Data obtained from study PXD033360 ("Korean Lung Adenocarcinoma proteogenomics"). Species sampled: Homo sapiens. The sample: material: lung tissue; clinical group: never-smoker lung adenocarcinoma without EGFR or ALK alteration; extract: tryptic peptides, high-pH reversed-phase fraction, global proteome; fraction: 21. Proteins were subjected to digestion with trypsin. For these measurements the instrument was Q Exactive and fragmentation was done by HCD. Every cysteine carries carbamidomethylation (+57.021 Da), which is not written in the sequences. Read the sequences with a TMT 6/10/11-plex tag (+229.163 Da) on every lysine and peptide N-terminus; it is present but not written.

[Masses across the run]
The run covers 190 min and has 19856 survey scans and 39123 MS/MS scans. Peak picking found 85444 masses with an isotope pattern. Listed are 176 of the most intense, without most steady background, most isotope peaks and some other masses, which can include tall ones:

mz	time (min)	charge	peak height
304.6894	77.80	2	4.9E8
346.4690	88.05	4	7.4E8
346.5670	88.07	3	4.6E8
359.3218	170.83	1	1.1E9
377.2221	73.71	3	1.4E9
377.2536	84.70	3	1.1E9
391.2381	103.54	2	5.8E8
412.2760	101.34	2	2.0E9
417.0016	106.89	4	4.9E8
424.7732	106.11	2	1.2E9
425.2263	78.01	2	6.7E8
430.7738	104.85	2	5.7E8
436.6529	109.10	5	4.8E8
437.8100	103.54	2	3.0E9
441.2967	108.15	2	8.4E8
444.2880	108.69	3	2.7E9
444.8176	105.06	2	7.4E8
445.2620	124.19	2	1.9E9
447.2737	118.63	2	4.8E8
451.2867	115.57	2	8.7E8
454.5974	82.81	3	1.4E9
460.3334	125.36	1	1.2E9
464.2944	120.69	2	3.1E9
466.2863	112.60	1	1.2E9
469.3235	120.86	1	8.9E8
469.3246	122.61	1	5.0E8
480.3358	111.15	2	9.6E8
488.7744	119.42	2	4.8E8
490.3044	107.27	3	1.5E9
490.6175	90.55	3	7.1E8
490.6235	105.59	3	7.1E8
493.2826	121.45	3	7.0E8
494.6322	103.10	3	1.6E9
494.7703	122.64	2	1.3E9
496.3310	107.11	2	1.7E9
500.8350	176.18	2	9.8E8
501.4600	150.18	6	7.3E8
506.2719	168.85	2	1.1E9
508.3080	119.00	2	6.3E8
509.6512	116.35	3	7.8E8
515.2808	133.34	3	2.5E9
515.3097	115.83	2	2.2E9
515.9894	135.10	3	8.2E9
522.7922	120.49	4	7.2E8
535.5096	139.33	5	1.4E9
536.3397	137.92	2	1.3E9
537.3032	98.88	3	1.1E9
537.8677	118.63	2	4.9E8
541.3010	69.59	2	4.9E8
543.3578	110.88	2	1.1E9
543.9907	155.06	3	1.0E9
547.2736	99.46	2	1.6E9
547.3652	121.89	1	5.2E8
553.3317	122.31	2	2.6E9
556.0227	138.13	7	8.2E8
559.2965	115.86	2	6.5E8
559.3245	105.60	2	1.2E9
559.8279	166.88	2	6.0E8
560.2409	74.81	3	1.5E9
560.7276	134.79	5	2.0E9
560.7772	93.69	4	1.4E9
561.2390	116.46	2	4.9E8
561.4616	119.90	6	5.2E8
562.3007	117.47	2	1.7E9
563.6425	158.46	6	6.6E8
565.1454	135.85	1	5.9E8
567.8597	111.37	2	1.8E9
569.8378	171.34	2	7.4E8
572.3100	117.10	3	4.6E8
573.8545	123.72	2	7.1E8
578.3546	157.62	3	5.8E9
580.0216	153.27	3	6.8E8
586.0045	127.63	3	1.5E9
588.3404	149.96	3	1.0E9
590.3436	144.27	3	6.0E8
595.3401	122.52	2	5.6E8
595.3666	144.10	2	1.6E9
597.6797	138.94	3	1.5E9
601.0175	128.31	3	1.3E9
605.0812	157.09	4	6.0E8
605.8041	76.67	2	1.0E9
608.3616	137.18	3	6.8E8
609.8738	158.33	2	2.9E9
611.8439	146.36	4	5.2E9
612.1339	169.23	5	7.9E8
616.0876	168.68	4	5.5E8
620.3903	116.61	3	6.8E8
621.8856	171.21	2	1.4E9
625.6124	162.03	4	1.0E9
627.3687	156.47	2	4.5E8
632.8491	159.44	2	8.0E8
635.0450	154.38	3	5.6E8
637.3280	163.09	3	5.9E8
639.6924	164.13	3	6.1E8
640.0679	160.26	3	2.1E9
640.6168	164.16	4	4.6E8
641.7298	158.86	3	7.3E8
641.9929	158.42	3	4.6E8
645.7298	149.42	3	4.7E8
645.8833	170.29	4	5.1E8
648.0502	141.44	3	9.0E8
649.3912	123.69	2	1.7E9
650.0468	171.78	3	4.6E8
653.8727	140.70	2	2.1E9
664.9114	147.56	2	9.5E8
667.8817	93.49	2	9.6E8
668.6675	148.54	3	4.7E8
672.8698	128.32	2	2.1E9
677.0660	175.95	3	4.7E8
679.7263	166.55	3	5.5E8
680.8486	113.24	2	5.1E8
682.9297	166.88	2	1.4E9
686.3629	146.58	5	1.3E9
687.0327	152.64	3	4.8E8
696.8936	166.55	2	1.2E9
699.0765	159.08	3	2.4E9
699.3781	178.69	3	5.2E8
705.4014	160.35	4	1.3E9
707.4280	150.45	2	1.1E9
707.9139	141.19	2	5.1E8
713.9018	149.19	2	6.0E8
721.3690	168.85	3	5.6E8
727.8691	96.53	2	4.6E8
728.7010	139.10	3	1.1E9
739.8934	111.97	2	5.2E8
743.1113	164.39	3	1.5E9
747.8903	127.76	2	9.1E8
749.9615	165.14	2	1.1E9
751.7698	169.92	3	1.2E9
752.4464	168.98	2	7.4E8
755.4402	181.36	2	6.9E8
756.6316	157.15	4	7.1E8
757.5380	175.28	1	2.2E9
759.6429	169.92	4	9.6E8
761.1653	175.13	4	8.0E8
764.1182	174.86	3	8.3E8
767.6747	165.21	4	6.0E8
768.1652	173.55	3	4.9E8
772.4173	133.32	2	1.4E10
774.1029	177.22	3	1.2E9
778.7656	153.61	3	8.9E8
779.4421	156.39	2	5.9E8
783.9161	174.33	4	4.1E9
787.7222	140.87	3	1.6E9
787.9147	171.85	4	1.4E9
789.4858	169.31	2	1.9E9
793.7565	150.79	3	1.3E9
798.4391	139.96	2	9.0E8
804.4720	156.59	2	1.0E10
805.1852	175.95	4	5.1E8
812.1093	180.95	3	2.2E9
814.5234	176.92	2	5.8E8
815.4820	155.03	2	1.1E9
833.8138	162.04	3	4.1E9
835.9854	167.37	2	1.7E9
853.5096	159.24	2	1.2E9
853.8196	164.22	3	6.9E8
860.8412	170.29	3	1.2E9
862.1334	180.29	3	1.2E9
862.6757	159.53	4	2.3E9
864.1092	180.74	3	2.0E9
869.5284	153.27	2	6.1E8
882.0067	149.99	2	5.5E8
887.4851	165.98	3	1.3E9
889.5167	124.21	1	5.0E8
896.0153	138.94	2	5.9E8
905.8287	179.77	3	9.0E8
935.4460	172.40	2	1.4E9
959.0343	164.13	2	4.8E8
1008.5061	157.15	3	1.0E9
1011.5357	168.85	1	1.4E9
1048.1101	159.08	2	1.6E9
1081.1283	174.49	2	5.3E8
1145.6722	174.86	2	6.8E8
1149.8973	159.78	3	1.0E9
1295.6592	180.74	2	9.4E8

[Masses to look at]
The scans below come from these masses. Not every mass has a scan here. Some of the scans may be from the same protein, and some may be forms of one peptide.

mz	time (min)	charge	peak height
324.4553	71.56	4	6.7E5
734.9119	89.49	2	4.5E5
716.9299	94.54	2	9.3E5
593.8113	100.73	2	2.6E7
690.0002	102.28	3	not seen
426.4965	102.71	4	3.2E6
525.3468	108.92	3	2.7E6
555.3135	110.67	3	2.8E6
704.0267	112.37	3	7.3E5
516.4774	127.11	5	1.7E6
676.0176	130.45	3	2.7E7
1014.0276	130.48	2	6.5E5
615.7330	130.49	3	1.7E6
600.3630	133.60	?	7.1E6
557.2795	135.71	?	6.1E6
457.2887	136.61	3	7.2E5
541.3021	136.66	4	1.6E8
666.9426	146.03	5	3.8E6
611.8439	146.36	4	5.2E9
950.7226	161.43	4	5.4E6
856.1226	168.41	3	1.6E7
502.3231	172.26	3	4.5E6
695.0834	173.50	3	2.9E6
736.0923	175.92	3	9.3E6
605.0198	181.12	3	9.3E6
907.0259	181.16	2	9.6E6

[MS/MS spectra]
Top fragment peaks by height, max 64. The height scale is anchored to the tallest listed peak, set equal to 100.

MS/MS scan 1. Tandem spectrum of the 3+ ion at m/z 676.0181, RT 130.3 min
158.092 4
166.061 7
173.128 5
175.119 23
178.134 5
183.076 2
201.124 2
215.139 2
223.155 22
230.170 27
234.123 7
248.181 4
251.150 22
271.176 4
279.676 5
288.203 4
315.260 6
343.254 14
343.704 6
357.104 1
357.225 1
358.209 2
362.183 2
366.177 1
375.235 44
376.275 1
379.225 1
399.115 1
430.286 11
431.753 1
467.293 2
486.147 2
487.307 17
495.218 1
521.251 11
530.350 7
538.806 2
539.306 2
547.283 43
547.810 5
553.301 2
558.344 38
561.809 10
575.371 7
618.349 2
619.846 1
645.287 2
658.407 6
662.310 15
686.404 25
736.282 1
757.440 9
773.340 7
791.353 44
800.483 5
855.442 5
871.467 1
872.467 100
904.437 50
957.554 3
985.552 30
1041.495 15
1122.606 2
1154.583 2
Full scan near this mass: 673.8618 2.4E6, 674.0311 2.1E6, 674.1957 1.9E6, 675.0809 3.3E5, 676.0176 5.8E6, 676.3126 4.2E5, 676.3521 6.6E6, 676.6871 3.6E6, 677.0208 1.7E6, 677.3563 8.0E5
Peak annotations:
- y1 +R, 175.119
- y2 +I, 288.203
- y3 +S, 375.235
- y5 +GD, 547.283
- y6 +D, 662.310
- y7 +E, 791.353
- y8 +I, 904.437
- y9 +H, 1041.495
- y9(2+), 521.251
- y10 +L, 1154.583
- b1 +L, 343.254
- b2 +S, 430.286
- b3 +G, 487.307
- b4 +A, 558.344
- b5 +Q, 686.404
- b6 +A, 757.440
- b7 +D, 872.467
- b8 +L, 985.552
- b9 +H, 1122.606
- b9(2+), 561.809
- b10(2+) +I, 618.349
- y1-NH3, 158.092
- y2-NH3, 271.176
- y3-H2O, 357.225
- y3-NH3, 358.209
- y6-NH3, 645.287
- y7-H2O, 773.340
- b7-NH3, 855.442
- a1, 315.260
- a4, 530.350
- a5, 658.407
- a8, 957.554
- internal SI-CO, 173.128
- internal SI, 201.124
- internal LH-CO, 223.155
- internal LH, 251.150
- internal DLH, 366.177
- internal HIED, 495.218
- cleaved tag, 230.170
Peptide candidates:
1. LSGAQADLHIEDGDSIR, 99%
From: Persulfide dioxygenase ETHE1, mitochondrial (ETHE1, O95571)

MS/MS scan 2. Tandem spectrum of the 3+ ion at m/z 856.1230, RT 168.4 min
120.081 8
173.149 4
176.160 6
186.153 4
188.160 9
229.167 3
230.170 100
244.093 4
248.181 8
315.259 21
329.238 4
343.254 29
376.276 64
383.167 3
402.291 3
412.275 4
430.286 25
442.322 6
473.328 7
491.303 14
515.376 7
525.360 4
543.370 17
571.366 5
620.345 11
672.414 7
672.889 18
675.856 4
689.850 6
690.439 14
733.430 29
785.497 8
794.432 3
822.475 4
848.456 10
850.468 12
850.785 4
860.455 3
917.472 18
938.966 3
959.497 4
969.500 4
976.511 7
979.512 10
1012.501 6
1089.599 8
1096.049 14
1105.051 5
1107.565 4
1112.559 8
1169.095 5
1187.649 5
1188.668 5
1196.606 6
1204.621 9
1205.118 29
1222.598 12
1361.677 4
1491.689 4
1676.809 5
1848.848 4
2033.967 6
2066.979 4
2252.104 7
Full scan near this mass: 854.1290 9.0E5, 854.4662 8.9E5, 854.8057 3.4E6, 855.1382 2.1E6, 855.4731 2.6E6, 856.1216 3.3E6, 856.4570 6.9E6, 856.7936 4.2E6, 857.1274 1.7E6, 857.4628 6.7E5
Peak annotations:
- y1 +K, 376.276
- y2 +D, 491.303
- y3 +E, 620.345
- y4 +L, 733.430
- y5 +D, 848.456
- y6 +Q, 976.511
- y7 +L, 1089.599
- y8 +V, 1188.668
- y9(2+) +R, 672.889
- y11(2+) +QD, 794.432
- y13(2+) +CE, 938.966
- y14(2+) +F, 1012.501
- y16(2+) +SI, 1112.559
- b1 +L, 343.254
- b2 +S, 430.286
- b3 +I, 543.370
- b4 +F, 690.439
- b5 +C, 850.468
- b6 +E, 979.512
- b7 +Q, 1107.565
- b8 +D, 1222.598
- b9(2+) +R, 689.850
- b13(2+), 917.472
- b16(2+) +LED, 1096.049
- y6-NH3, 959.497
- b2-H2O, 412.275
- b3-H2O, 525.360
- b9-NH3, 1361.677
- a1, 315.259
- a2, 402.291
- a3, 515.376
- a5, 822.475
- internal QD, 244.093
- imm(F), 120.081
- cleaved tag, 230.170
Peptide candidates:
1. LSIFCEQDRVLQDLEDK, 99%
From: Pleckstrin homology domain-containing family A member 7 (PLEKHA7, Q6IQ23)

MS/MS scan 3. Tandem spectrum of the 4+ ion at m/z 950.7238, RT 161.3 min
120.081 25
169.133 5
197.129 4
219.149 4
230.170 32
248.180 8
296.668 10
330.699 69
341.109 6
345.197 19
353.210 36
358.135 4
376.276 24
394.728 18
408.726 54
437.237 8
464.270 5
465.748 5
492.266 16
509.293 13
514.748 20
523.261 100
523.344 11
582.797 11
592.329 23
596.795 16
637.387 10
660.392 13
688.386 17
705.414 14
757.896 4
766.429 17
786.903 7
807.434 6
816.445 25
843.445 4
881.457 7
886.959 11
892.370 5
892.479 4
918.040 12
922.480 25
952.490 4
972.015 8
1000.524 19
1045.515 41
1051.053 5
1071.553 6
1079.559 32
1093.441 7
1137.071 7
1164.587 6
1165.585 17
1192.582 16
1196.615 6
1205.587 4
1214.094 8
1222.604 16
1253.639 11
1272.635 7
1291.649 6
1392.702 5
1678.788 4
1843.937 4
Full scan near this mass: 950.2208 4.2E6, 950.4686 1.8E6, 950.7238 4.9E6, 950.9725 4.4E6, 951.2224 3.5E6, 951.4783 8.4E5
Peak annotations:
- y1 +K, 376.276
- y2 +F, 523.344
- y3 +N, 637.387
- y4 +E, 766.429
- y5 +D, 881.457
- y6 +A, 952.490
- y8 +PF, 1196.615
- y9 +G, 1253.639
- y11(2+) +YR, 786.903
- y12(2+) +I, 843.445
- y13(2+) +S, 886.959
- y14 +A, 1843.937
- y14(2+), 922.480
- y15(2+) +V, 972.015
- y16(2+) +G, 1000.524
- y17(2+) +T, 1051.053
- y18(2+) +G, 1079.559
- y19(2+) +D, 1137.071
- y20(2+) +G, 1165.585
- y21(2+) +N, 1222.604
- b1 +D, 345.197
- b2 +F, 492.266
- y10-NH3, 1392.702
- y21-NH3(2+), 1214.094
- b4-CH4SO, 688.386
- b5-CH4SO, 816.445
- b8-CH4SO, 1045.515
- b9-CH4SO, 1192.582
- b10-CH4SO, 1291.649
- a2, 464.270
- internal QGGD, 358.135
- imm(F), 120.081
- cleaved tag, 230.170
Peptide candidates:
1. DFM[+15.9949]IQGGDFVNGDGTGVASIYRGPFADENFK isolated at M+1, 75%
2. DFM[+15.9949]IQGGDFVN[+0.9840]GDGTGVASIYRGPFADENFK, 10%
Either deamidation, or the instrument picked a heavier isotope.
From: Peptidyl-prolyl cis-trans isomerase H (PPIH, O43447)

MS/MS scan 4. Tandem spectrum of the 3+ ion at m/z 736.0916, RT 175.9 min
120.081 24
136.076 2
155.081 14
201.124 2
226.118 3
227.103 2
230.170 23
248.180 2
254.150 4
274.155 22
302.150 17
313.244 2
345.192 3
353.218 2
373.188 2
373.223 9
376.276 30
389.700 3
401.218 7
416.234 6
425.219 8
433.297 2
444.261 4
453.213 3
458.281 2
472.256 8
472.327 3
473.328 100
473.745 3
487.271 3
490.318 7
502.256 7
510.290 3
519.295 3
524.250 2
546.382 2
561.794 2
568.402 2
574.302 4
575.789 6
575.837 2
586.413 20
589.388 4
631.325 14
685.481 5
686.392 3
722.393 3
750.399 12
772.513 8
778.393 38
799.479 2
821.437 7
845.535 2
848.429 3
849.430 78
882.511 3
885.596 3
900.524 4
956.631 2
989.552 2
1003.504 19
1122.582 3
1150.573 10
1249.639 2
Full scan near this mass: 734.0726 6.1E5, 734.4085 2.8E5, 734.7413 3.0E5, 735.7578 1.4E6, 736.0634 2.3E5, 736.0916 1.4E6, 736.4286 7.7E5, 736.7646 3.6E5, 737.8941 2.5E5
Peak annotations:
- y1 +K, 376.276
- y2 +P, 473.328
- y3 +L, 586.413
- y4 +V, 685.481
- y5 +S, 772.513
- y6 +L, 885.596
- y7 +A, 956.631
- b2 +AD, 416.234
- b3 +A, 487.271
- b4 +S, 574.302
- b5 +G, 631.325
- b6 +F, 778.393
- b7 +A, 849.430
- b9 +PG, 1003.504
- b10 +F, 1150.573
- b11 +V, 1249.639
- y3-H2O, 568.402
- a6, 750.399
- a7, 821.437
- a10, 1122.582
- internal PG, 155.081
- internal LS, 201.124
- internal APG, 226.118
- internal PGF, 302.150
- internal GFAP, 373.188
- internal PGFV, 401.218
- internal PGFVA, 472.256
- imm(F), 120.081
- cleaved tag, 230.170
Peptide candidates:
1. ADASGFAPGFVALSVLPK isolated at M+1, 99%
From: Macrophage-stimulating protein receptor (MST1R, Q04912)

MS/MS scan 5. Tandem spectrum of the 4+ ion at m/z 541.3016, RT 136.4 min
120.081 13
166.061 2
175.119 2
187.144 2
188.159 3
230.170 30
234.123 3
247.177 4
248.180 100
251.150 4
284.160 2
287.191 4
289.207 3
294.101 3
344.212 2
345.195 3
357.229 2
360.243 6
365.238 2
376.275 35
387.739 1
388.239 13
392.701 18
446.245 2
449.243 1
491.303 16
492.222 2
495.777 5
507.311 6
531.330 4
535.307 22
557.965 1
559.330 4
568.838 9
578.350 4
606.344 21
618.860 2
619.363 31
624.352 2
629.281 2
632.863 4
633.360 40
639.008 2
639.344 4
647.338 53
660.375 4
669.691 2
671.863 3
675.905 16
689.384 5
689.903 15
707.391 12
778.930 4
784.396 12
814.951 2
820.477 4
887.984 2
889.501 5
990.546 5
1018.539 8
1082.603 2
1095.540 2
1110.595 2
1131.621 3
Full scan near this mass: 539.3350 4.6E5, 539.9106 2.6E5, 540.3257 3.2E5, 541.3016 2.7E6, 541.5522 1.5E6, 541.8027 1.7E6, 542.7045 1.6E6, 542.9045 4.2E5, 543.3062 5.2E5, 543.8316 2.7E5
Peak annotations: nothing assigned
Peptide candidates: no reliable match

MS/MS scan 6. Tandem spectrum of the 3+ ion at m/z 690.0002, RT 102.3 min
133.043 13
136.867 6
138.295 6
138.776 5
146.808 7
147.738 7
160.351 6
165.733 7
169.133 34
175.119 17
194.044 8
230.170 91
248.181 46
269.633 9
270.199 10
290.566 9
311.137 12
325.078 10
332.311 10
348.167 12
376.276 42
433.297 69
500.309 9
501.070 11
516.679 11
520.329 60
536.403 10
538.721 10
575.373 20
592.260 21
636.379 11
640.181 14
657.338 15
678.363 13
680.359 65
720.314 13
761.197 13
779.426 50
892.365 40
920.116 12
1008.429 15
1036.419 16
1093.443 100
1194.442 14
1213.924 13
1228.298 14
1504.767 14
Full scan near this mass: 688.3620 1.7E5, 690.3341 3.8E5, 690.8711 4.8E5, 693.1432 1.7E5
Peak annotations:
- y1 +K, 376.276
- y2 +G, 433.297
- y3 +S, 520.329
- y4 +C, 680.359
- y5 +V, 779.426
- b3 +DSC, 592.260
- b4 +Q, 720.314
- b6 +GD, 892.365
- b8 +SG, 1036.419
- b9 +G, 1093.443
- a8, 1008.429
- imm(C(cam)), 133.043
- cleaved tag, 230.170
Peptide candidates:
1. DSCQGDSGGPVVCSGK, 99%
From: Serine protease 1 (PRSS1, P00760, Bos taurus), a common contaminant

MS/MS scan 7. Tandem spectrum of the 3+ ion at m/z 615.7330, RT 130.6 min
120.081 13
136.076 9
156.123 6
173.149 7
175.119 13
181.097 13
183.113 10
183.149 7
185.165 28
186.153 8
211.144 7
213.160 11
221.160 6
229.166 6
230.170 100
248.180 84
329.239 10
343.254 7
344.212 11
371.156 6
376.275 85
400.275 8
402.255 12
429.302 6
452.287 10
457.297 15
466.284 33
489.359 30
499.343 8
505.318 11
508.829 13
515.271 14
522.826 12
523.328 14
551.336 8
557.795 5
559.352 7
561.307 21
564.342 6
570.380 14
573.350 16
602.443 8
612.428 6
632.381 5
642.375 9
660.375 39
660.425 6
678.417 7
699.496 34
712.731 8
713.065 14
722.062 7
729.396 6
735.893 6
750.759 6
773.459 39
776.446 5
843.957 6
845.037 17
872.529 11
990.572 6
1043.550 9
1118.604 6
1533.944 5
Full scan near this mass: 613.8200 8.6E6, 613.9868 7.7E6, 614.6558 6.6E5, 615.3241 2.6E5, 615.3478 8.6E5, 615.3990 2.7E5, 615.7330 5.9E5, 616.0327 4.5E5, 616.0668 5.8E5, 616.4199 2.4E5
Peak annotations:
- y1 +K, 376.275
- y2 +I, 489.359
- y3 +L, 602.443
- y4 +P, 699.496
- b3(2+) +SKE, 402.255
- b4(2+) +Q, 466.284
- b5(2+) +L, 522.826
- b6(2+) +T, 573.350
- b8(2+) +PL, 678.417
- b6-H2O(2+), 564.342
- cleaved tag, 230.170
- b5(2+) iso1, 523.328
Peptide candidates:
1. SKEQLTPLIK isolated at M+1, 90%
2. IKELGM[+15.9949]LIPK, 5%
Different peptides fit this precursor.
From: Apolipoprotein A-II (APOA2, P02652)

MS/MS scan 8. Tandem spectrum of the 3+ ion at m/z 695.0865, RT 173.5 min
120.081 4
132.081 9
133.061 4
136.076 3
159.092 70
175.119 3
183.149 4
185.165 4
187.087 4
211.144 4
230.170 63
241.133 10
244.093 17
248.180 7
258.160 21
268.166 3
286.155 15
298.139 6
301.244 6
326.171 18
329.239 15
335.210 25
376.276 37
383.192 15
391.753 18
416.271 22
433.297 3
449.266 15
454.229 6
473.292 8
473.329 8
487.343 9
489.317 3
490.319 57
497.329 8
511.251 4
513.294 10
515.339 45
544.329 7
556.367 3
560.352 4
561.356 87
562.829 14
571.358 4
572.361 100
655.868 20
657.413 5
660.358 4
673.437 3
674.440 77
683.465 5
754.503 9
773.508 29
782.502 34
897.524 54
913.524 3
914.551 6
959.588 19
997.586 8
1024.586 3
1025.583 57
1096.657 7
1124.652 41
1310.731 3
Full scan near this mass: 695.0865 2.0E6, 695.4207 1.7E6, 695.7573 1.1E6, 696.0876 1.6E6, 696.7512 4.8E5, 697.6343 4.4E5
Peak annotations:
- y1 +K, 376.276
- y2 +N, 490.319
- y3 +A, 561.356
- y4 +I, 674.440
- y5 +V, 773.508
- y6 +W, 959.588
- b1 +V, 329.239
- b2 +S, 416.271
- b3 +V, 515.339
- b4 +G, 572.361
- b6 +PL, 782.502
- b7 +D, 897.524
- b8 +Q, 1025.583
- b9 +V, 1124.652
- b10 +W, 1310.731
- y2-NH3, 473.292
- y3-NH3, 544.329
- y4-NH3, 657.413
- b3-H2O, 497.329
- a1, 301.244
- a3, 487.343
- a6, 754.503
- a8, 997.586
- a9, 1096.657
- internal PL-CO, 183.149
- internal PL, 211.144
- internal DQ, 244.093
- internal VW-CO, 258.160
- internal GPL, 268.166
- internal VW, 286.155
- internal PLD, 326.171
- internal GPLD, 383.192
- internal PLDQ, 454.229
- imm(W), 159.092
- cleaved tag, 230.170
Peptide candidates:
1. VSVGPLDQVWVIANK, 90%
From: Tectonin beta-propeller repeat-containing protein 1 (TECPR1, Q7Z6L1)

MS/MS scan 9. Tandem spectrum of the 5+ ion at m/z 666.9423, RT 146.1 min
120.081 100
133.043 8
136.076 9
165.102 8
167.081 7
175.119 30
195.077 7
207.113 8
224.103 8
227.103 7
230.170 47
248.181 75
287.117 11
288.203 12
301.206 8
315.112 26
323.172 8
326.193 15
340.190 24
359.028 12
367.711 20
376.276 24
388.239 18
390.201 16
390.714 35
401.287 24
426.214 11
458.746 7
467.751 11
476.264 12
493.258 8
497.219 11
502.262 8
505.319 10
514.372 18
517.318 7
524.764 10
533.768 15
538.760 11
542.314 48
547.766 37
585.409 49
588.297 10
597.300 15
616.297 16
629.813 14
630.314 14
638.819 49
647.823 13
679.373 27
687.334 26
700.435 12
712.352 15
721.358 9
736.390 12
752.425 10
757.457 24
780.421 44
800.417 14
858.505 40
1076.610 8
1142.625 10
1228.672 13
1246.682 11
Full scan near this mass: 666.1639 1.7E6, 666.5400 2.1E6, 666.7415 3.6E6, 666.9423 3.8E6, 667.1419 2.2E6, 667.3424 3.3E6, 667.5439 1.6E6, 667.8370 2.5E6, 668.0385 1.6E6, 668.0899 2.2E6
Peak annotations:
- y1 +R, 175.119
- y2 +I, 288.203
- y3 +L, 401.287
- y4 +L, 514.372
- y5 +A, 585.409
- y6 +D, 700.435
- y7 +G, 757.457
- y8 +T, 858.505
- y10 +AF, 1076.610
- b1 +A, 301.206
- b2 +S, 388.239
- b4 +PG, 542.314
- b5 +H, 679.373
- b5(2+), 340.190
- b6 +T, 780.421
- b6(2+), 390.714
- b8(2+) +PG, 467.751
- b9(2+) +C, 547.766
- b10(2+) +V, 597.300
- b11(2+) +T, 647.823
- b12(2+) +F, 721.358
- y12-CH4SO, 1246.682
- b8-H2O(2+), 458.746
- b9-H2O(2+), 538.760
- b10-H2O(2+), 588.297
- b11-H2O(2+), 638.819
- b12-H2O(2+), 712.352
- a6, 752.425
- internal PGC, 315.112
- imm(F), 120.081
- imm(C(cam)), 133.043
- cleaved tag, 230.170
Peptide candidates:
1. ASPGHTPGCVTFVLNDHSM[+15.9949]AFTGDALLIR isolated at M+1, 85%
2. something unlisted, 15%
From: Persulfide dioxygenase ETHE1, mitochondrial (ETHE1, O95571)

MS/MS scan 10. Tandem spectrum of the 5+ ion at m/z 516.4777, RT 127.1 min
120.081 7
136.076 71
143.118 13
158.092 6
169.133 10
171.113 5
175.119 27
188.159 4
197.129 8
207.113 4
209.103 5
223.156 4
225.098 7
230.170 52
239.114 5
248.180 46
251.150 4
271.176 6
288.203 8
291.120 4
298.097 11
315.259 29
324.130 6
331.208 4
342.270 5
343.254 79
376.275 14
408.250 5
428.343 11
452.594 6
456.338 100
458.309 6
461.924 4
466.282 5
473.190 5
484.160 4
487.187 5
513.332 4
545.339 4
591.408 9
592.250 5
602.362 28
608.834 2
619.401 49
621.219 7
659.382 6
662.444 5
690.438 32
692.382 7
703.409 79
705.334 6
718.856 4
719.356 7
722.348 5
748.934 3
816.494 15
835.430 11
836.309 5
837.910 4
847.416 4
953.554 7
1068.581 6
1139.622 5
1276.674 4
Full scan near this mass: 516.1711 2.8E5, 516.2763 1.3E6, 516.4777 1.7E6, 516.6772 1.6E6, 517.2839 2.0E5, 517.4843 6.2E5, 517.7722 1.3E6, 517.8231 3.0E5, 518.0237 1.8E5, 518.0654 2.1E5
Peak annotations:
- y1 +R, 175.119
- y2 +L, 288.203
- y4 +GL, 458.309
- y5 +S, 545.339
- y6 +G, 602.362
- y7 +T, 703.409
- y8 +I, 816.494
- y9 +H, 953.554
- y10 +D, 1068.581
- y11 +A, 1139.622
- y12 +H, 1276.674
- y13(2+) +C, 718.856
- y15(2+) +TH, 837.910
- b1 +L, 343.254
- b2 +L, 456.338
- b3 +Y, 619.401
- b4 +A, 690.438
- y1-NH3, 158.092
- y2-NH3, 271.176
- a1, 315.259
- a2, 428.343
- a3, 591.408
- a4, 662.444
- internal AV-CO, 143.118
- internal AV, 171.113
- internal HA, 209.103
- internal HI-CO, 223.156
- internal TH, 239.114
- internal HI, 251.150
- internal HC, 298.097
- internal HAD, 324.130
- internal CHAD, 484.160
- imm(Y), 136.076
- cleaved tag, 230.170
- y13(2+) iso1, 719.356
Peptide candidates:
1. LLYAVNTHCHADHITGSGLLR isolated at M+1, 98%
From: Persulfide dioxygenase ETHE1, mitochondrial (ETHE1, O95571)

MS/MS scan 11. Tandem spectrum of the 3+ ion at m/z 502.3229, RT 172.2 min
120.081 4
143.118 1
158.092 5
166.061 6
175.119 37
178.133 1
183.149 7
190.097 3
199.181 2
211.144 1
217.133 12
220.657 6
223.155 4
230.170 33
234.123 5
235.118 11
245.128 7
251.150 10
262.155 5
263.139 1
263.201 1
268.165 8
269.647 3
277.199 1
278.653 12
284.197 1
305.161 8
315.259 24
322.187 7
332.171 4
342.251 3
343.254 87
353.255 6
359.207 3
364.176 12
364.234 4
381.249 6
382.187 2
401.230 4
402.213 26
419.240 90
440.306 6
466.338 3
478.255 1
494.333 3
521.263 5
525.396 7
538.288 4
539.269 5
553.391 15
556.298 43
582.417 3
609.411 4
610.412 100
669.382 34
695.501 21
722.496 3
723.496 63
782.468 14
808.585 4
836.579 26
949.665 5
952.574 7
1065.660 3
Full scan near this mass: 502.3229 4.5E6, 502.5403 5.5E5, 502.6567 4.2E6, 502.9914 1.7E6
Peak annotations:
- y1 +R, 175.119
- y2 +F, 322.187
- y3 +P, 419.240
- y4 +H, 556.298
- y4(2+), 278.653
- y5 +L, 669.382
- y6 +L, 782.468
- y8 +GL, 952.574
- y9 +L, 1065.660
- b1 +L, 343.254
- b2 +P, 440.306
- b3 +L, 553.391
- b4 +G, 610.412
- b5 +L, 723.496
- b6 +L, 836.579
- b7 +L, 949.665
- y1-NH3, 158.092
- y2-NH3, 305.161
- y3-H2O, 401.230
- y3-NH3, 402.213
- y4-H2O, 538.288
- y4-NH3, 539.269
- a1, 315.259
- a3, 525.396
- a4, 582.417
- a5, 695.501
- a6, 808.585
- internal PL-CO, 183.149
- internal PL, 211.144
- internal PF-CO, 217.133
- internal LH-CO, 223.155
- internal HP, 235.118
- internal PF, 245.128
- internal LH, 251.150
- internal PLG, 268.165
- internal LGL, 284.197
- internal LLH, 364.234
- internal PLGL, 381.249
- internal HPF, 382.187
- internal PLGLL, 494.333
- imm(F), 120.081
- cleaved tag, 230.170
Peptide candidates:
1. LPLGLLLHPFR, 99%
From: Protein transport protein Sec24B (SEC24B, O95487)

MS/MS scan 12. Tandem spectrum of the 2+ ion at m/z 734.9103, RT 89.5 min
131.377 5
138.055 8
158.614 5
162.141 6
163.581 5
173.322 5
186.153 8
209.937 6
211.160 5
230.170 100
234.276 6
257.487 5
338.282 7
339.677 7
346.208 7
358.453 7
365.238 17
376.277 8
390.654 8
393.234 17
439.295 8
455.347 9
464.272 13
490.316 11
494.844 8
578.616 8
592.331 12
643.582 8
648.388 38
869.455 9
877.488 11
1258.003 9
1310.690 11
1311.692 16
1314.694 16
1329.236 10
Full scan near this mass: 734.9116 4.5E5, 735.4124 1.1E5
Peak annotations:
- y1 +K, 376.277
- y3 +GG, 490.316
- y5 +GT, 648.388
- y7 +TQ, 877.488
- b1 +Y, 393.234
- b2 +A, 464.272
- b3 +Q, 592.331
- a1, 365.238
- cleaved tag, 230.170
Peptide candidates:
1. YAQTQGTGGK, 80%
2. something unlisted, 20%
From: Methionine synthase (MTR, Q99707), if the peptide is right

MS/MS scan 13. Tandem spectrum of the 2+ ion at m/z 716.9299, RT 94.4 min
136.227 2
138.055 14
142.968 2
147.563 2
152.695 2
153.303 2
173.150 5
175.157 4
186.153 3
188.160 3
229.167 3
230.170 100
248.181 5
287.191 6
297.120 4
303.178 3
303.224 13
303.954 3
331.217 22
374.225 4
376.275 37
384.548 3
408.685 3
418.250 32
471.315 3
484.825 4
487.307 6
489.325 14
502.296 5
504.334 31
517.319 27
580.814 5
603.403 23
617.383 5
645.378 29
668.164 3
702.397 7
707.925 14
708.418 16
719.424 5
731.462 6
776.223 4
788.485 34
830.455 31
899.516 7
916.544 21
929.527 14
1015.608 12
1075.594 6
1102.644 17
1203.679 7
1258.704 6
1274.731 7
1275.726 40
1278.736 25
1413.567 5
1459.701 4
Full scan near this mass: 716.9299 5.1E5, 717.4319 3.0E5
Peak annotations:
- y1 +K, 376.275
- y2 +Q, 504.334
- y3 +V, 603.403
- y4 +Q, 731.462
- y5 +G, 788.485
- y6 +Q, 916.544
- y7 +V, 1015.608
- y8 +S, 1102.644
- b1 +T, 331.217
- b2 +S, 418.250
- b3 +V, 517.319
- b4 +Q, 645.378
- b5 +G, 702.397
- b6 +Q, 830.455
- b7 +V, 929.527
- y2-NH3, 487.307
- y6-NH3, 899.516
- a1, 303.224
- a3, 489.325
- a4, 617.383
- precursor-H2O(2+), 707.925
- precursor-NH3(2+), 708.418
- cleaved tag, 230.170
Peptide candidates:
1. TSVQGQVQK, 99%
From: BMP-2-inducible protein kinase (BMP2K, Q9NSY1)

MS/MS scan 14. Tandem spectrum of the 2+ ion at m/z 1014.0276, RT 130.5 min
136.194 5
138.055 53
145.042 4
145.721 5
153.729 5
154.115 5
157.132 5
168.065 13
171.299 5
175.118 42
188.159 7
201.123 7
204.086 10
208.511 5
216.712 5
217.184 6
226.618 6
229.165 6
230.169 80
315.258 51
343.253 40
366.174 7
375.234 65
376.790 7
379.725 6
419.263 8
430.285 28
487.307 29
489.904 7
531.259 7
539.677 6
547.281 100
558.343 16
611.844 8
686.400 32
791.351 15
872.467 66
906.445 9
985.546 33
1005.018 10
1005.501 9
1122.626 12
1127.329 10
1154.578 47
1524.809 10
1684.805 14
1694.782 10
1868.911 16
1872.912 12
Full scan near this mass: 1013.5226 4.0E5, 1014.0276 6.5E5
Peak annotations:
- y1 +R, 175.118
- y3 +SI, 375.234
- y5 +GD, 547.281
- y7 +ED, 791.351
- y10 +LHI, 1154.578
- b1 +L, 343.253
- b2 +S, 430.285
- b3 +G, 487.307
- b4 +A, 558.343
- b5 +Q, 686.400
- b7 +AD, 872.467
- b8 +L, 985.546
- a1, 315.258
- internal SI, 201.123
- internal DLH, 366.174
- cleaved tag, 230.169
Peptide candidates:
1. LSGAQADLHIEDGDSIR isolated at M+1, 99%
From: Persulfide dioxygenase ETHE1, mitochondrial (ETHE1, O95571)

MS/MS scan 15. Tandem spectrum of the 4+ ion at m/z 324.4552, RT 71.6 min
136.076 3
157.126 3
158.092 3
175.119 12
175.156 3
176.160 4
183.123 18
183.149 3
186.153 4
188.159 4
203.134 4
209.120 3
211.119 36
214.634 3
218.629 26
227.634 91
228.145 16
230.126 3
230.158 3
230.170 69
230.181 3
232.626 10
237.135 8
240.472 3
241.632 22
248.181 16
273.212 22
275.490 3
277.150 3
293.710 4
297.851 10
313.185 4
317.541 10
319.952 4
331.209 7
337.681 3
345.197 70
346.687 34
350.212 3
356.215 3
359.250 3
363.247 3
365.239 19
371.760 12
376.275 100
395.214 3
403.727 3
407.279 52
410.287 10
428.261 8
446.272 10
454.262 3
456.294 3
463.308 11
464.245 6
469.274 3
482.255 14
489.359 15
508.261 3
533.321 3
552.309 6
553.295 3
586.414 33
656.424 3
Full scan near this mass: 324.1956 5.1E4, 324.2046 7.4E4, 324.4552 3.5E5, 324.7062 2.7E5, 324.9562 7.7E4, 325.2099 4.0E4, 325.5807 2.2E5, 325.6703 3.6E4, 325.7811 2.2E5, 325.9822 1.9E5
Peak annotations:
- y1 +K, 376.275
- y2 +L, 489.359
- y3 +P, 586.414
- y3(2+), 293.710
- y4(2+) +R, 371.760
- y5(2+) +A, 407.279
- y6(3+) +H, 317.541
- b1 +D, 345.197
- b2 +H, 482.255
- b2(2+), 241.632
- b3 +A, 553.295
- b3(2+), 277.150
- b4(3+) +R, 237.135
- b5(2+) +P, 403.727
- y1-NH3, 359.250
- y4-NH3(2+), 363.247
- b2-H2O, 464.245
- b2-H2O(2+), 232.626
- b4-NH3(2+), 346.687
- b5-NH3(2+), 395.214
- a2, 454.262
- precursor-H2O(4+), 319.952
- internal AR, 228.145
- cleaved tag, 230.170
Peptide candidates:
1. DHARPLK, 99%
From: Methionine synthase (MTR, Q99707)

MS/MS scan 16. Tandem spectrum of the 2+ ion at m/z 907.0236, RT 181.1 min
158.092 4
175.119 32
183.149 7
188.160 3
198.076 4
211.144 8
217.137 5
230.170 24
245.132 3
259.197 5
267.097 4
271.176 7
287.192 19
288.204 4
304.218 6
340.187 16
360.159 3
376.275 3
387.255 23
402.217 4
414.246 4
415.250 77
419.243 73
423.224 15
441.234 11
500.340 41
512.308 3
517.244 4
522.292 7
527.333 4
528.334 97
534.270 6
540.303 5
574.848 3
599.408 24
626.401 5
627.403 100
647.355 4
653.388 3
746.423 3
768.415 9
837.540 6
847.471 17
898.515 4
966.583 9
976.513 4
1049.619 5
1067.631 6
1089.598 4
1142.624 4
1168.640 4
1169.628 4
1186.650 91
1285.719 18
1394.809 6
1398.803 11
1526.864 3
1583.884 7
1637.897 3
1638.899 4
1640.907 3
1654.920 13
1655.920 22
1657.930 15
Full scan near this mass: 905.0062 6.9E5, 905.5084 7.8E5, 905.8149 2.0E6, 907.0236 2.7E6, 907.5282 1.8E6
Peak annotations:
- y1 +R, 175.119
- y2 +L, 288.204
- y3 +M, 419.243
- y4 +D, 534.270
- y5 +L, 647.355
- y6 +V, 746.423
- y7 +T, 847.471
- y8 +E, 976.513
- y9 +L, 1089.598
- y10 +P, 1186.650
- y11 +V, 1285.719
- y12 +L, 1398.803
- y13 +Q, 1526.864
- b1 +G, 287.192
- b2 +Q, 415.250
- b3 +L, 528.334
- b4 +V, 627.403
- b6 +PL, 837.540
- b7 +E, 966.583
- b8 +T, 1067.631
- b11 +VLD, 1394.809
- y1-NH3, 158.092
- y2-NH3, 271.176
- y3-NH3, 402.217
- y4-NH3, 517.244
- y10-H2O, 1168.640
- y10-NH3, 1169.628
- b8-H2O, 1049.619
- a1, 259.197
- a2, 387.255
- a3, 500.340
- a4, 599.408
- precursor-NH3(2+), 898.515
- internal PL-CO, 183.149
- internal PL, 211.144
- internal ML-CO, 217.137
- internal ML, 245.132
- internal PLE, 340.187
- internal LDM, 360.159
- internal PLET, 441.234
- internal PLETV, 540.303
- internal PLETVL, 653.388
- cleaved tag, 230.170
Peptide candidates:
1. GQLVPLETVLDMLR, 99%
From: Adenylate kinase isoenzyme 1 (AK1, P00568)

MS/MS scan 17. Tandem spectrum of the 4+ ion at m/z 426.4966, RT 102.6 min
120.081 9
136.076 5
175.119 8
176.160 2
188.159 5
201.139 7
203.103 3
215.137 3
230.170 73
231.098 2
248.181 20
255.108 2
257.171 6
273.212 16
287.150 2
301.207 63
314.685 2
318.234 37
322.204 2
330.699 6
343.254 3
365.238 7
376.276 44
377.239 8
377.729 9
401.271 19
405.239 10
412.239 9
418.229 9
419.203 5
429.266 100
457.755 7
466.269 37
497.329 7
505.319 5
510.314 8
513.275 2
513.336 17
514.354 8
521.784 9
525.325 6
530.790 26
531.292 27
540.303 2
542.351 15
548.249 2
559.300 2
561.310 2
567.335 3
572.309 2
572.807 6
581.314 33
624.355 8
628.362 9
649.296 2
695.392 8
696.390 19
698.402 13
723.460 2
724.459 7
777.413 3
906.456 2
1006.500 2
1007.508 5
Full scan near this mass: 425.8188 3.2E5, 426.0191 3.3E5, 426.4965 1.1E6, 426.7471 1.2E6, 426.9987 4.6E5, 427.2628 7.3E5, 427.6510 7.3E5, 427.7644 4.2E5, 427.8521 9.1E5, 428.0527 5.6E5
Peak annotations:
- y1 +K, 376.276
- y2 +H, 513.336
- y2(2+), 257.171
- y3 +D, 628.362
- y3(2+), 314.685
- y5(2+) +FR, 466.269
- y6(2+) +E, 530.790
- y7(2+) +T, 581.314
- b1 +A, 301.207
- b2 +Q, 429.266
- b3 +L, 542.351
- y5-NH3(2+), 457.755
- y6-H2O(2+), 521.784
- y7-H2O(2+), 572.309
- y7-NH3(2+), 572.807
- b2-NH3, 412.239
- b3-NH3, 525.325
- a1, 273.212
- a2, 401.271
- a3, 514.354
- internal TE-CO, 203.103
- internal TE, 231.098
- internal FRD, 419.203
- internal EFRD, 548.249
- imm(F), 120.081
- cleaved tag, 230.170
- y6(2+) iso1, 531.292
Peptide candidates:
1. AQLTEFRDHK, 99%
From: Origin recognition complex subunit 2 (ORC2, Q13416)

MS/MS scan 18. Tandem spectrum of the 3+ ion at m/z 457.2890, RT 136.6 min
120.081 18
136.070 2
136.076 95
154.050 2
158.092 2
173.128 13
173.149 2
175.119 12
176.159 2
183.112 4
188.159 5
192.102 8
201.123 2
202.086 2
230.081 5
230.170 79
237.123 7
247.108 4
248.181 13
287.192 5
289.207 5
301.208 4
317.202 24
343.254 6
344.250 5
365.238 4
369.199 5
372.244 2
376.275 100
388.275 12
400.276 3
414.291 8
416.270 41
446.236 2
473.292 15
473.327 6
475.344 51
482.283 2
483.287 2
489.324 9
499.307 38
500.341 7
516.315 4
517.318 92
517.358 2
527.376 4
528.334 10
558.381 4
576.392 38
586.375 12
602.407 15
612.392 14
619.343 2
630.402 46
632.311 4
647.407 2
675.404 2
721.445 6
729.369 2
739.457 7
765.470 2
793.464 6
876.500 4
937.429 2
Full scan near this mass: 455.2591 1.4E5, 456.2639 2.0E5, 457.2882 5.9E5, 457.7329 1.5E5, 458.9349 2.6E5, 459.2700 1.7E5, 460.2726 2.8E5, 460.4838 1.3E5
Peak annotations:
- y1 +K, 376.275
- y2 +V, 475.344
- y3 +T, 576.392
- y4 +Y, 739.457
- b1 +S, 317.202
- b2 +V, 416.270
- b3 +T, 517.318
- b4 +L, 630.402
- b5 +Y, 793.464
- y3-H2O, 558.381
- y4-H2O, 721.445
- b3-H2O, 499.307
- b4-H2O, 612.392
- b6-H2O, 876.500
- a1, 289.207
- a2, 388.275
- a3, 489.324
- a4, 602.407
- a5, 765.470
- internal VT-CO, 173.128
- internal VT-H2O, 183.112
- internal VT, 201.123
- imm(Y), 136.076
- cleaved tag, 230.170
Peptide candidates:
1. SVTLYTVK isolated at M+1, 99%
From: Neurolysin, mitochondrial (NLN, Q9BYT8)

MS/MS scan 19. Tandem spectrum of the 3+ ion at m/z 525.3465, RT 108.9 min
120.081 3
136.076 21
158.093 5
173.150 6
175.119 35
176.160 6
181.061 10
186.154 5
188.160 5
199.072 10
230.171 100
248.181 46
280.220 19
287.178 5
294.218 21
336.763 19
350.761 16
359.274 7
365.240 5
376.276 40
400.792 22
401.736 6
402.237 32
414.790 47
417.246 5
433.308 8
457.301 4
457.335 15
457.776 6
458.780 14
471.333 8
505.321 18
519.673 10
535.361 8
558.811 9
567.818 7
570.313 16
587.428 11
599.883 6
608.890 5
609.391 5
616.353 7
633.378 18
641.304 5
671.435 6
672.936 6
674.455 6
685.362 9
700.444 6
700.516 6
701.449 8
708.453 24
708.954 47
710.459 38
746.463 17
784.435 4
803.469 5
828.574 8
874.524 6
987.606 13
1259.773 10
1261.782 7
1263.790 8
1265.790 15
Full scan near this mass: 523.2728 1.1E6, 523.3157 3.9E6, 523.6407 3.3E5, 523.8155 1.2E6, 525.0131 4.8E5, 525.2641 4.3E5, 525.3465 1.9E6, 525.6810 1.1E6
Peak annotations:
- y1 +K, 376.276
- y2 +E, 505.321
- y3 +Q, 633.378
- y4 +I, 746.463
- y5 +Q, 874.524
- y6 +L, 987.606
- b1 +K, 587.428
- b1(2+), 294.218
- b2 +L, 700.516
- b2(2+), 350.761
- b3 +Q, 828.574
- b3(2+), 414.790
- b4(2+) +I, 471.333
- b5(2+) +Q, 535.361
- b6(2+) +E, 599.883
- y3-NH3, 616.353
- precursor-NH3(3+), 519.673
- cleaved tag, 230.171
Peptide candidates:
1. KLQIQEK, 50%
2. KLQLQEK, 50%
The I/L forms fit the peaks equally well.
From: Neuferricin (CYB5D2, Q8WUJ1) (or a close relative)

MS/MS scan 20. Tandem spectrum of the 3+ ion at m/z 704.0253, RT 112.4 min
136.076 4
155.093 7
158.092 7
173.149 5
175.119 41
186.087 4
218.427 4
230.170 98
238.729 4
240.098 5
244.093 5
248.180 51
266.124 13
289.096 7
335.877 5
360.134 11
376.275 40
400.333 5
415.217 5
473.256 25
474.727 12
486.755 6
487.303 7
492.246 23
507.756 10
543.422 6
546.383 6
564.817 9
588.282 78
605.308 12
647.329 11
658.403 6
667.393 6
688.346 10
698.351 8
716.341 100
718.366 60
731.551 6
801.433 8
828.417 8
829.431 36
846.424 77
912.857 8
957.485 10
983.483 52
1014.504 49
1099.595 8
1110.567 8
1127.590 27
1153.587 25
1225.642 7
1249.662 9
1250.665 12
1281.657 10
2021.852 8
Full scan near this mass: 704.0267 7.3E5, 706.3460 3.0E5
Peak annotations:
- y1 +R, 175.119
- y4 +QLA, 487.303
- y5 +C, 647.329
- y6 +A, 718.366
- y7 +Q, 846.424
- y8 +H, 983.483
- y8(2+), 492.246
- y10 +GL, 1153.587
- y11 +Q, 1281.657
- b2 +NE, 473.256
- b3 +D, 588.282
- b4 +Q, 716.341
- b5 +I, 829.431
- b6 +Q, 957.485
- b7 +G, 1014.504
- b8 +L, 1127.590
- y1-NH3, 158.092
- b8-NH3, 1110.567
- b10-NH3(2+), 688.346
- a5, 801.433
- a8, 1099.595
- precursor-NH3(3+), 698.351
- internal QG, 186.087
- internal DQ, 244.093
- internal HQ, 266.124
- internal CQ, 289.096
- internal QAC, 360.134
- cleaved tag, 230.170
Peptide candidates:
1. NEDQIQGLHQACQLAR, 99%
From: Methionine aminopeptidase 1D, mitochondrial (METAP1D, Q6UB28)

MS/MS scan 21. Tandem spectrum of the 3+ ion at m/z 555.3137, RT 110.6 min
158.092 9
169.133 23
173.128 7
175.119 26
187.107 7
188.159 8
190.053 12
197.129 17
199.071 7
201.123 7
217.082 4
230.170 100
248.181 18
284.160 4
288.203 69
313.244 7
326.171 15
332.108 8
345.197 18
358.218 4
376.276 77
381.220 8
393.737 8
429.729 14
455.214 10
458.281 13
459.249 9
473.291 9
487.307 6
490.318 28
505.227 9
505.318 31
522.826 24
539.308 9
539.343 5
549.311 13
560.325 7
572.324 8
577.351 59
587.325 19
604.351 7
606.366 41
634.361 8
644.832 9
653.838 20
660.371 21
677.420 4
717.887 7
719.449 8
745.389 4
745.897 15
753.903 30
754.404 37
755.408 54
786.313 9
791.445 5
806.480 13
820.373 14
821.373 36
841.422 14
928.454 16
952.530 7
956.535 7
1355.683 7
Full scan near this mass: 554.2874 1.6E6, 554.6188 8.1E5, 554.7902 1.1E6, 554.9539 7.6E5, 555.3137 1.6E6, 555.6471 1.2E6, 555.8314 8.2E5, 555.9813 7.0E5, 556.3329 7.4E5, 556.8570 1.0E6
Peak annotations:
- y1 +K, 376.276
- y2 +E, 505.318
- y3 +T, 606.366
- y4 +L, 719.449
- y5 +S, 806.480
- y7(2+) +RD, 539.308
- y9(2+) +LE, 660.371
- b1 +D, 345.197
- b2 +L, 458.281
- b3 +E, 587.325
- b5(2+) +RD, 429.729
- b9(2+), 644.832
- y2-H2O, 487.307
- b5-NH3, 841.422
- b6-NH3, 928.454
- precursor-H2O(3+), 549.311
- cleaved tag, 230.170
Peptide candidates:
1. DLERDSLTEK, 99%
From: DNA (cytosine-5)-methyltransferase 1 (DNMT1, P26358)

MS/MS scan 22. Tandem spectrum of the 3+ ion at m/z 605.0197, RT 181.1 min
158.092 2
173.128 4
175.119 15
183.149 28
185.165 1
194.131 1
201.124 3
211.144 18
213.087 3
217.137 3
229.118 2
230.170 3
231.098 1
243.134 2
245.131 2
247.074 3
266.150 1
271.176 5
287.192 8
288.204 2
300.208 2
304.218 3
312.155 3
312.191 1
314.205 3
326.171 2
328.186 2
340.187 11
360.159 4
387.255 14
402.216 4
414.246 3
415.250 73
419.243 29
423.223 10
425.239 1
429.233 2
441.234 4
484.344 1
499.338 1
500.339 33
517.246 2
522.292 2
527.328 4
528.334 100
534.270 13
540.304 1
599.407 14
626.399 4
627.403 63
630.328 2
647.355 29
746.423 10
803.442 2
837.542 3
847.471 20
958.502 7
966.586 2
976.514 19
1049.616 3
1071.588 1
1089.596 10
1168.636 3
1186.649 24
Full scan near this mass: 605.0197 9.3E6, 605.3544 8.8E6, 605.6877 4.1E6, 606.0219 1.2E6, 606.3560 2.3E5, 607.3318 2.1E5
Same neutral mass as scan 16, at another charge and at about the same time. Shared peaks include scan 16's y3, y4, y5, y6, y7, y8, y9 and y10.
Peak annotations:
- y1 +R, 175.119
- y2 +L, 288.204
- y3 +M, 419.243
- y4 +D, 534.270
- y5 +L, 647.355
- y6 +V, 746.423
- y7 +T, 847.471
- y8 +E, 976.514
- y9 +L, 1089.596
- y10 +P, 1186.649
- b1 +G, 287.192
- b2 +Q, 415.250
- b3 +L, 528.334
- b4 +V, 627.403
- b6 +PL, 837.542
- b7 +E, 966.586
- y1-NH3, 158.092
- y2-NH3, 271.176
- y3-NH3, 402.216
- y4-NH3, 517.246
- y5-NH3, 630.328
- y8-H2O, 958.502
- y9-H2O, 1071.588
- y10-H2O, 1168.636
- b8-H2O, 1049.616
- a2, 387.255
- a3, 500.339
- a4, 599.407
- internal TV-CO, 173.128
- internal PL-CO, 183.149
- internal TV, 201.124
- internal PL, 211.144
- internal ET-H2O, 213.087
- internal ML-CO, 217.137
- internal LD, 229.118
- internal ET, 231.098
- internal LE, 243.134
- internal ML, 245.131
- internal DM, 247.074
- internal TVL, 314.205
- internal VLD, 328.186
- internal PLE, 340.187
- internal LDM, 360.159
- internal TVLD, 429.233
- internal PLET, 441.234
- internal PLETV, 540.304
- cleaved tag, 230.170
Peptide candidates:
1. GQLVPLETVLDMLR, 99%
From: Adenylate kinase isoenzyme 1 (AK1, P00568)

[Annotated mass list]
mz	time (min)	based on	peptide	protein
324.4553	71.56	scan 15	DHARPLK	MTR
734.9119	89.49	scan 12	YAQTQGTGGK (uncertain)	MTR, if the peptide is right
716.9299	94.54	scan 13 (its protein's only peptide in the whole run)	TSVQGQVQK	BMP2K (rests on one peptide)
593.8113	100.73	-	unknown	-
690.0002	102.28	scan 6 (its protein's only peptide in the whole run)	DSCQGDSGGPVVCSGK	PRSS1 of Bos taurus, a contaminant (rests on one peptide)
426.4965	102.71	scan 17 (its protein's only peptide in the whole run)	AQLTEFRDHK	ORC2 (rests on one peptide)
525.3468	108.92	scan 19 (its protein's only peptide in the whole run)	KLQIQEK (I or L uncertain)	CYB5D2 (or a close relative) (rests on one peptide)
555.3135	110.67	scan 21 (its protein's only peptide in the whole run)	DLERDSLTEK	DNMT1 (rests on one peptide)
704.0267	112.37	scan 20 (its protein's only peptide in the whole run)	NEDQIQGLHQACQLAR	METAP1D (rests on one peptide)
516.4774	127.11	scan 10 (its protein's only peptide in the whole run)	LLYAVNTHCHADHITGSGLLR isolated at M+1	ETHE1 (rests on one peptide)
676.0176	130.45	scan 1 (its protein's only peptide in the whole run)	LSGAQADLHIEDGDSIR	ETHE1 (rests on one peptide)
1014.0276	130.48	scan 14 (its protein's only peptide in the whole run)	LSGAQADLHIEDGDSIR isolated at M+1	ETHE1 (rests on one peptide)
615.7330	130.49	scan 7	SKEQLTPLIK isolated at M+1	APOA2
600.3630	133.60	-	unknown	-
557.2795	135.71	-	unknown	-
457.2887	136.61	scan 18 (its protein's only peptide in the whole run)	SVTLYTVK isolated at M+1	NLN (rests on one peptide)
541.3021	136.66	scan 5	unknown	-
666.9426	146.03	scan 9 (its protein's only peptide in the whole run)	ASPGHTPGCVTFVLNDHSM[+15.9949]AFTGDALLIR isolated at M+1	ETHE1 (rests on one peptide)
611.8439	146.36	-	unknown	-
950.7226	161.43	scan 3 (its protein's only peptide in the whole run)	DFM[+15.9949]IQGGDFVNGDGTGVASIYRGPFADENFK isolated at M+1 (uncertain)	PPIH (rests on one peptide)
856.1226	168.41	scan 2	LSIFCEQDRVLQDLEDK	PLEKHA7
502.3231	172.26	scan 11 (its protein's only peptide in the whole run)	LPLGLLLHPFR	SEC24B (rests on one peptide)
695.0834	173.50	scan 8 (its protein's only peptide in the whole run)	VSVGPLDQVWVIANK	TECPR1 (rests on one peptide)
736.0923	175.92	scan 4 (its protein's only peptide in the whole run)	ADASGFAPGFVALSVLPK isolated at M+1	MST1R (rests on one peptide)
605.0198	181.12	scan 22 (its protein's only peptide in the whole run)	GQLVPLETVLDMLR	AK1 (rests on one peptide)
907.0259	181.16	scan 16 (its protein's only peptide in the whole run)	GQLVPLETVLDMLR	AK1 (rests on one peptide)

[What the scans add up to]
- Scans 1, 9, 10 and 14: 3 peptides of Persulfide dioxygenase ETHE1, mitochondrial (ETHE1, O95571). These scans cover residues 72-92, 105-121 and 131-159 of its 254 residues.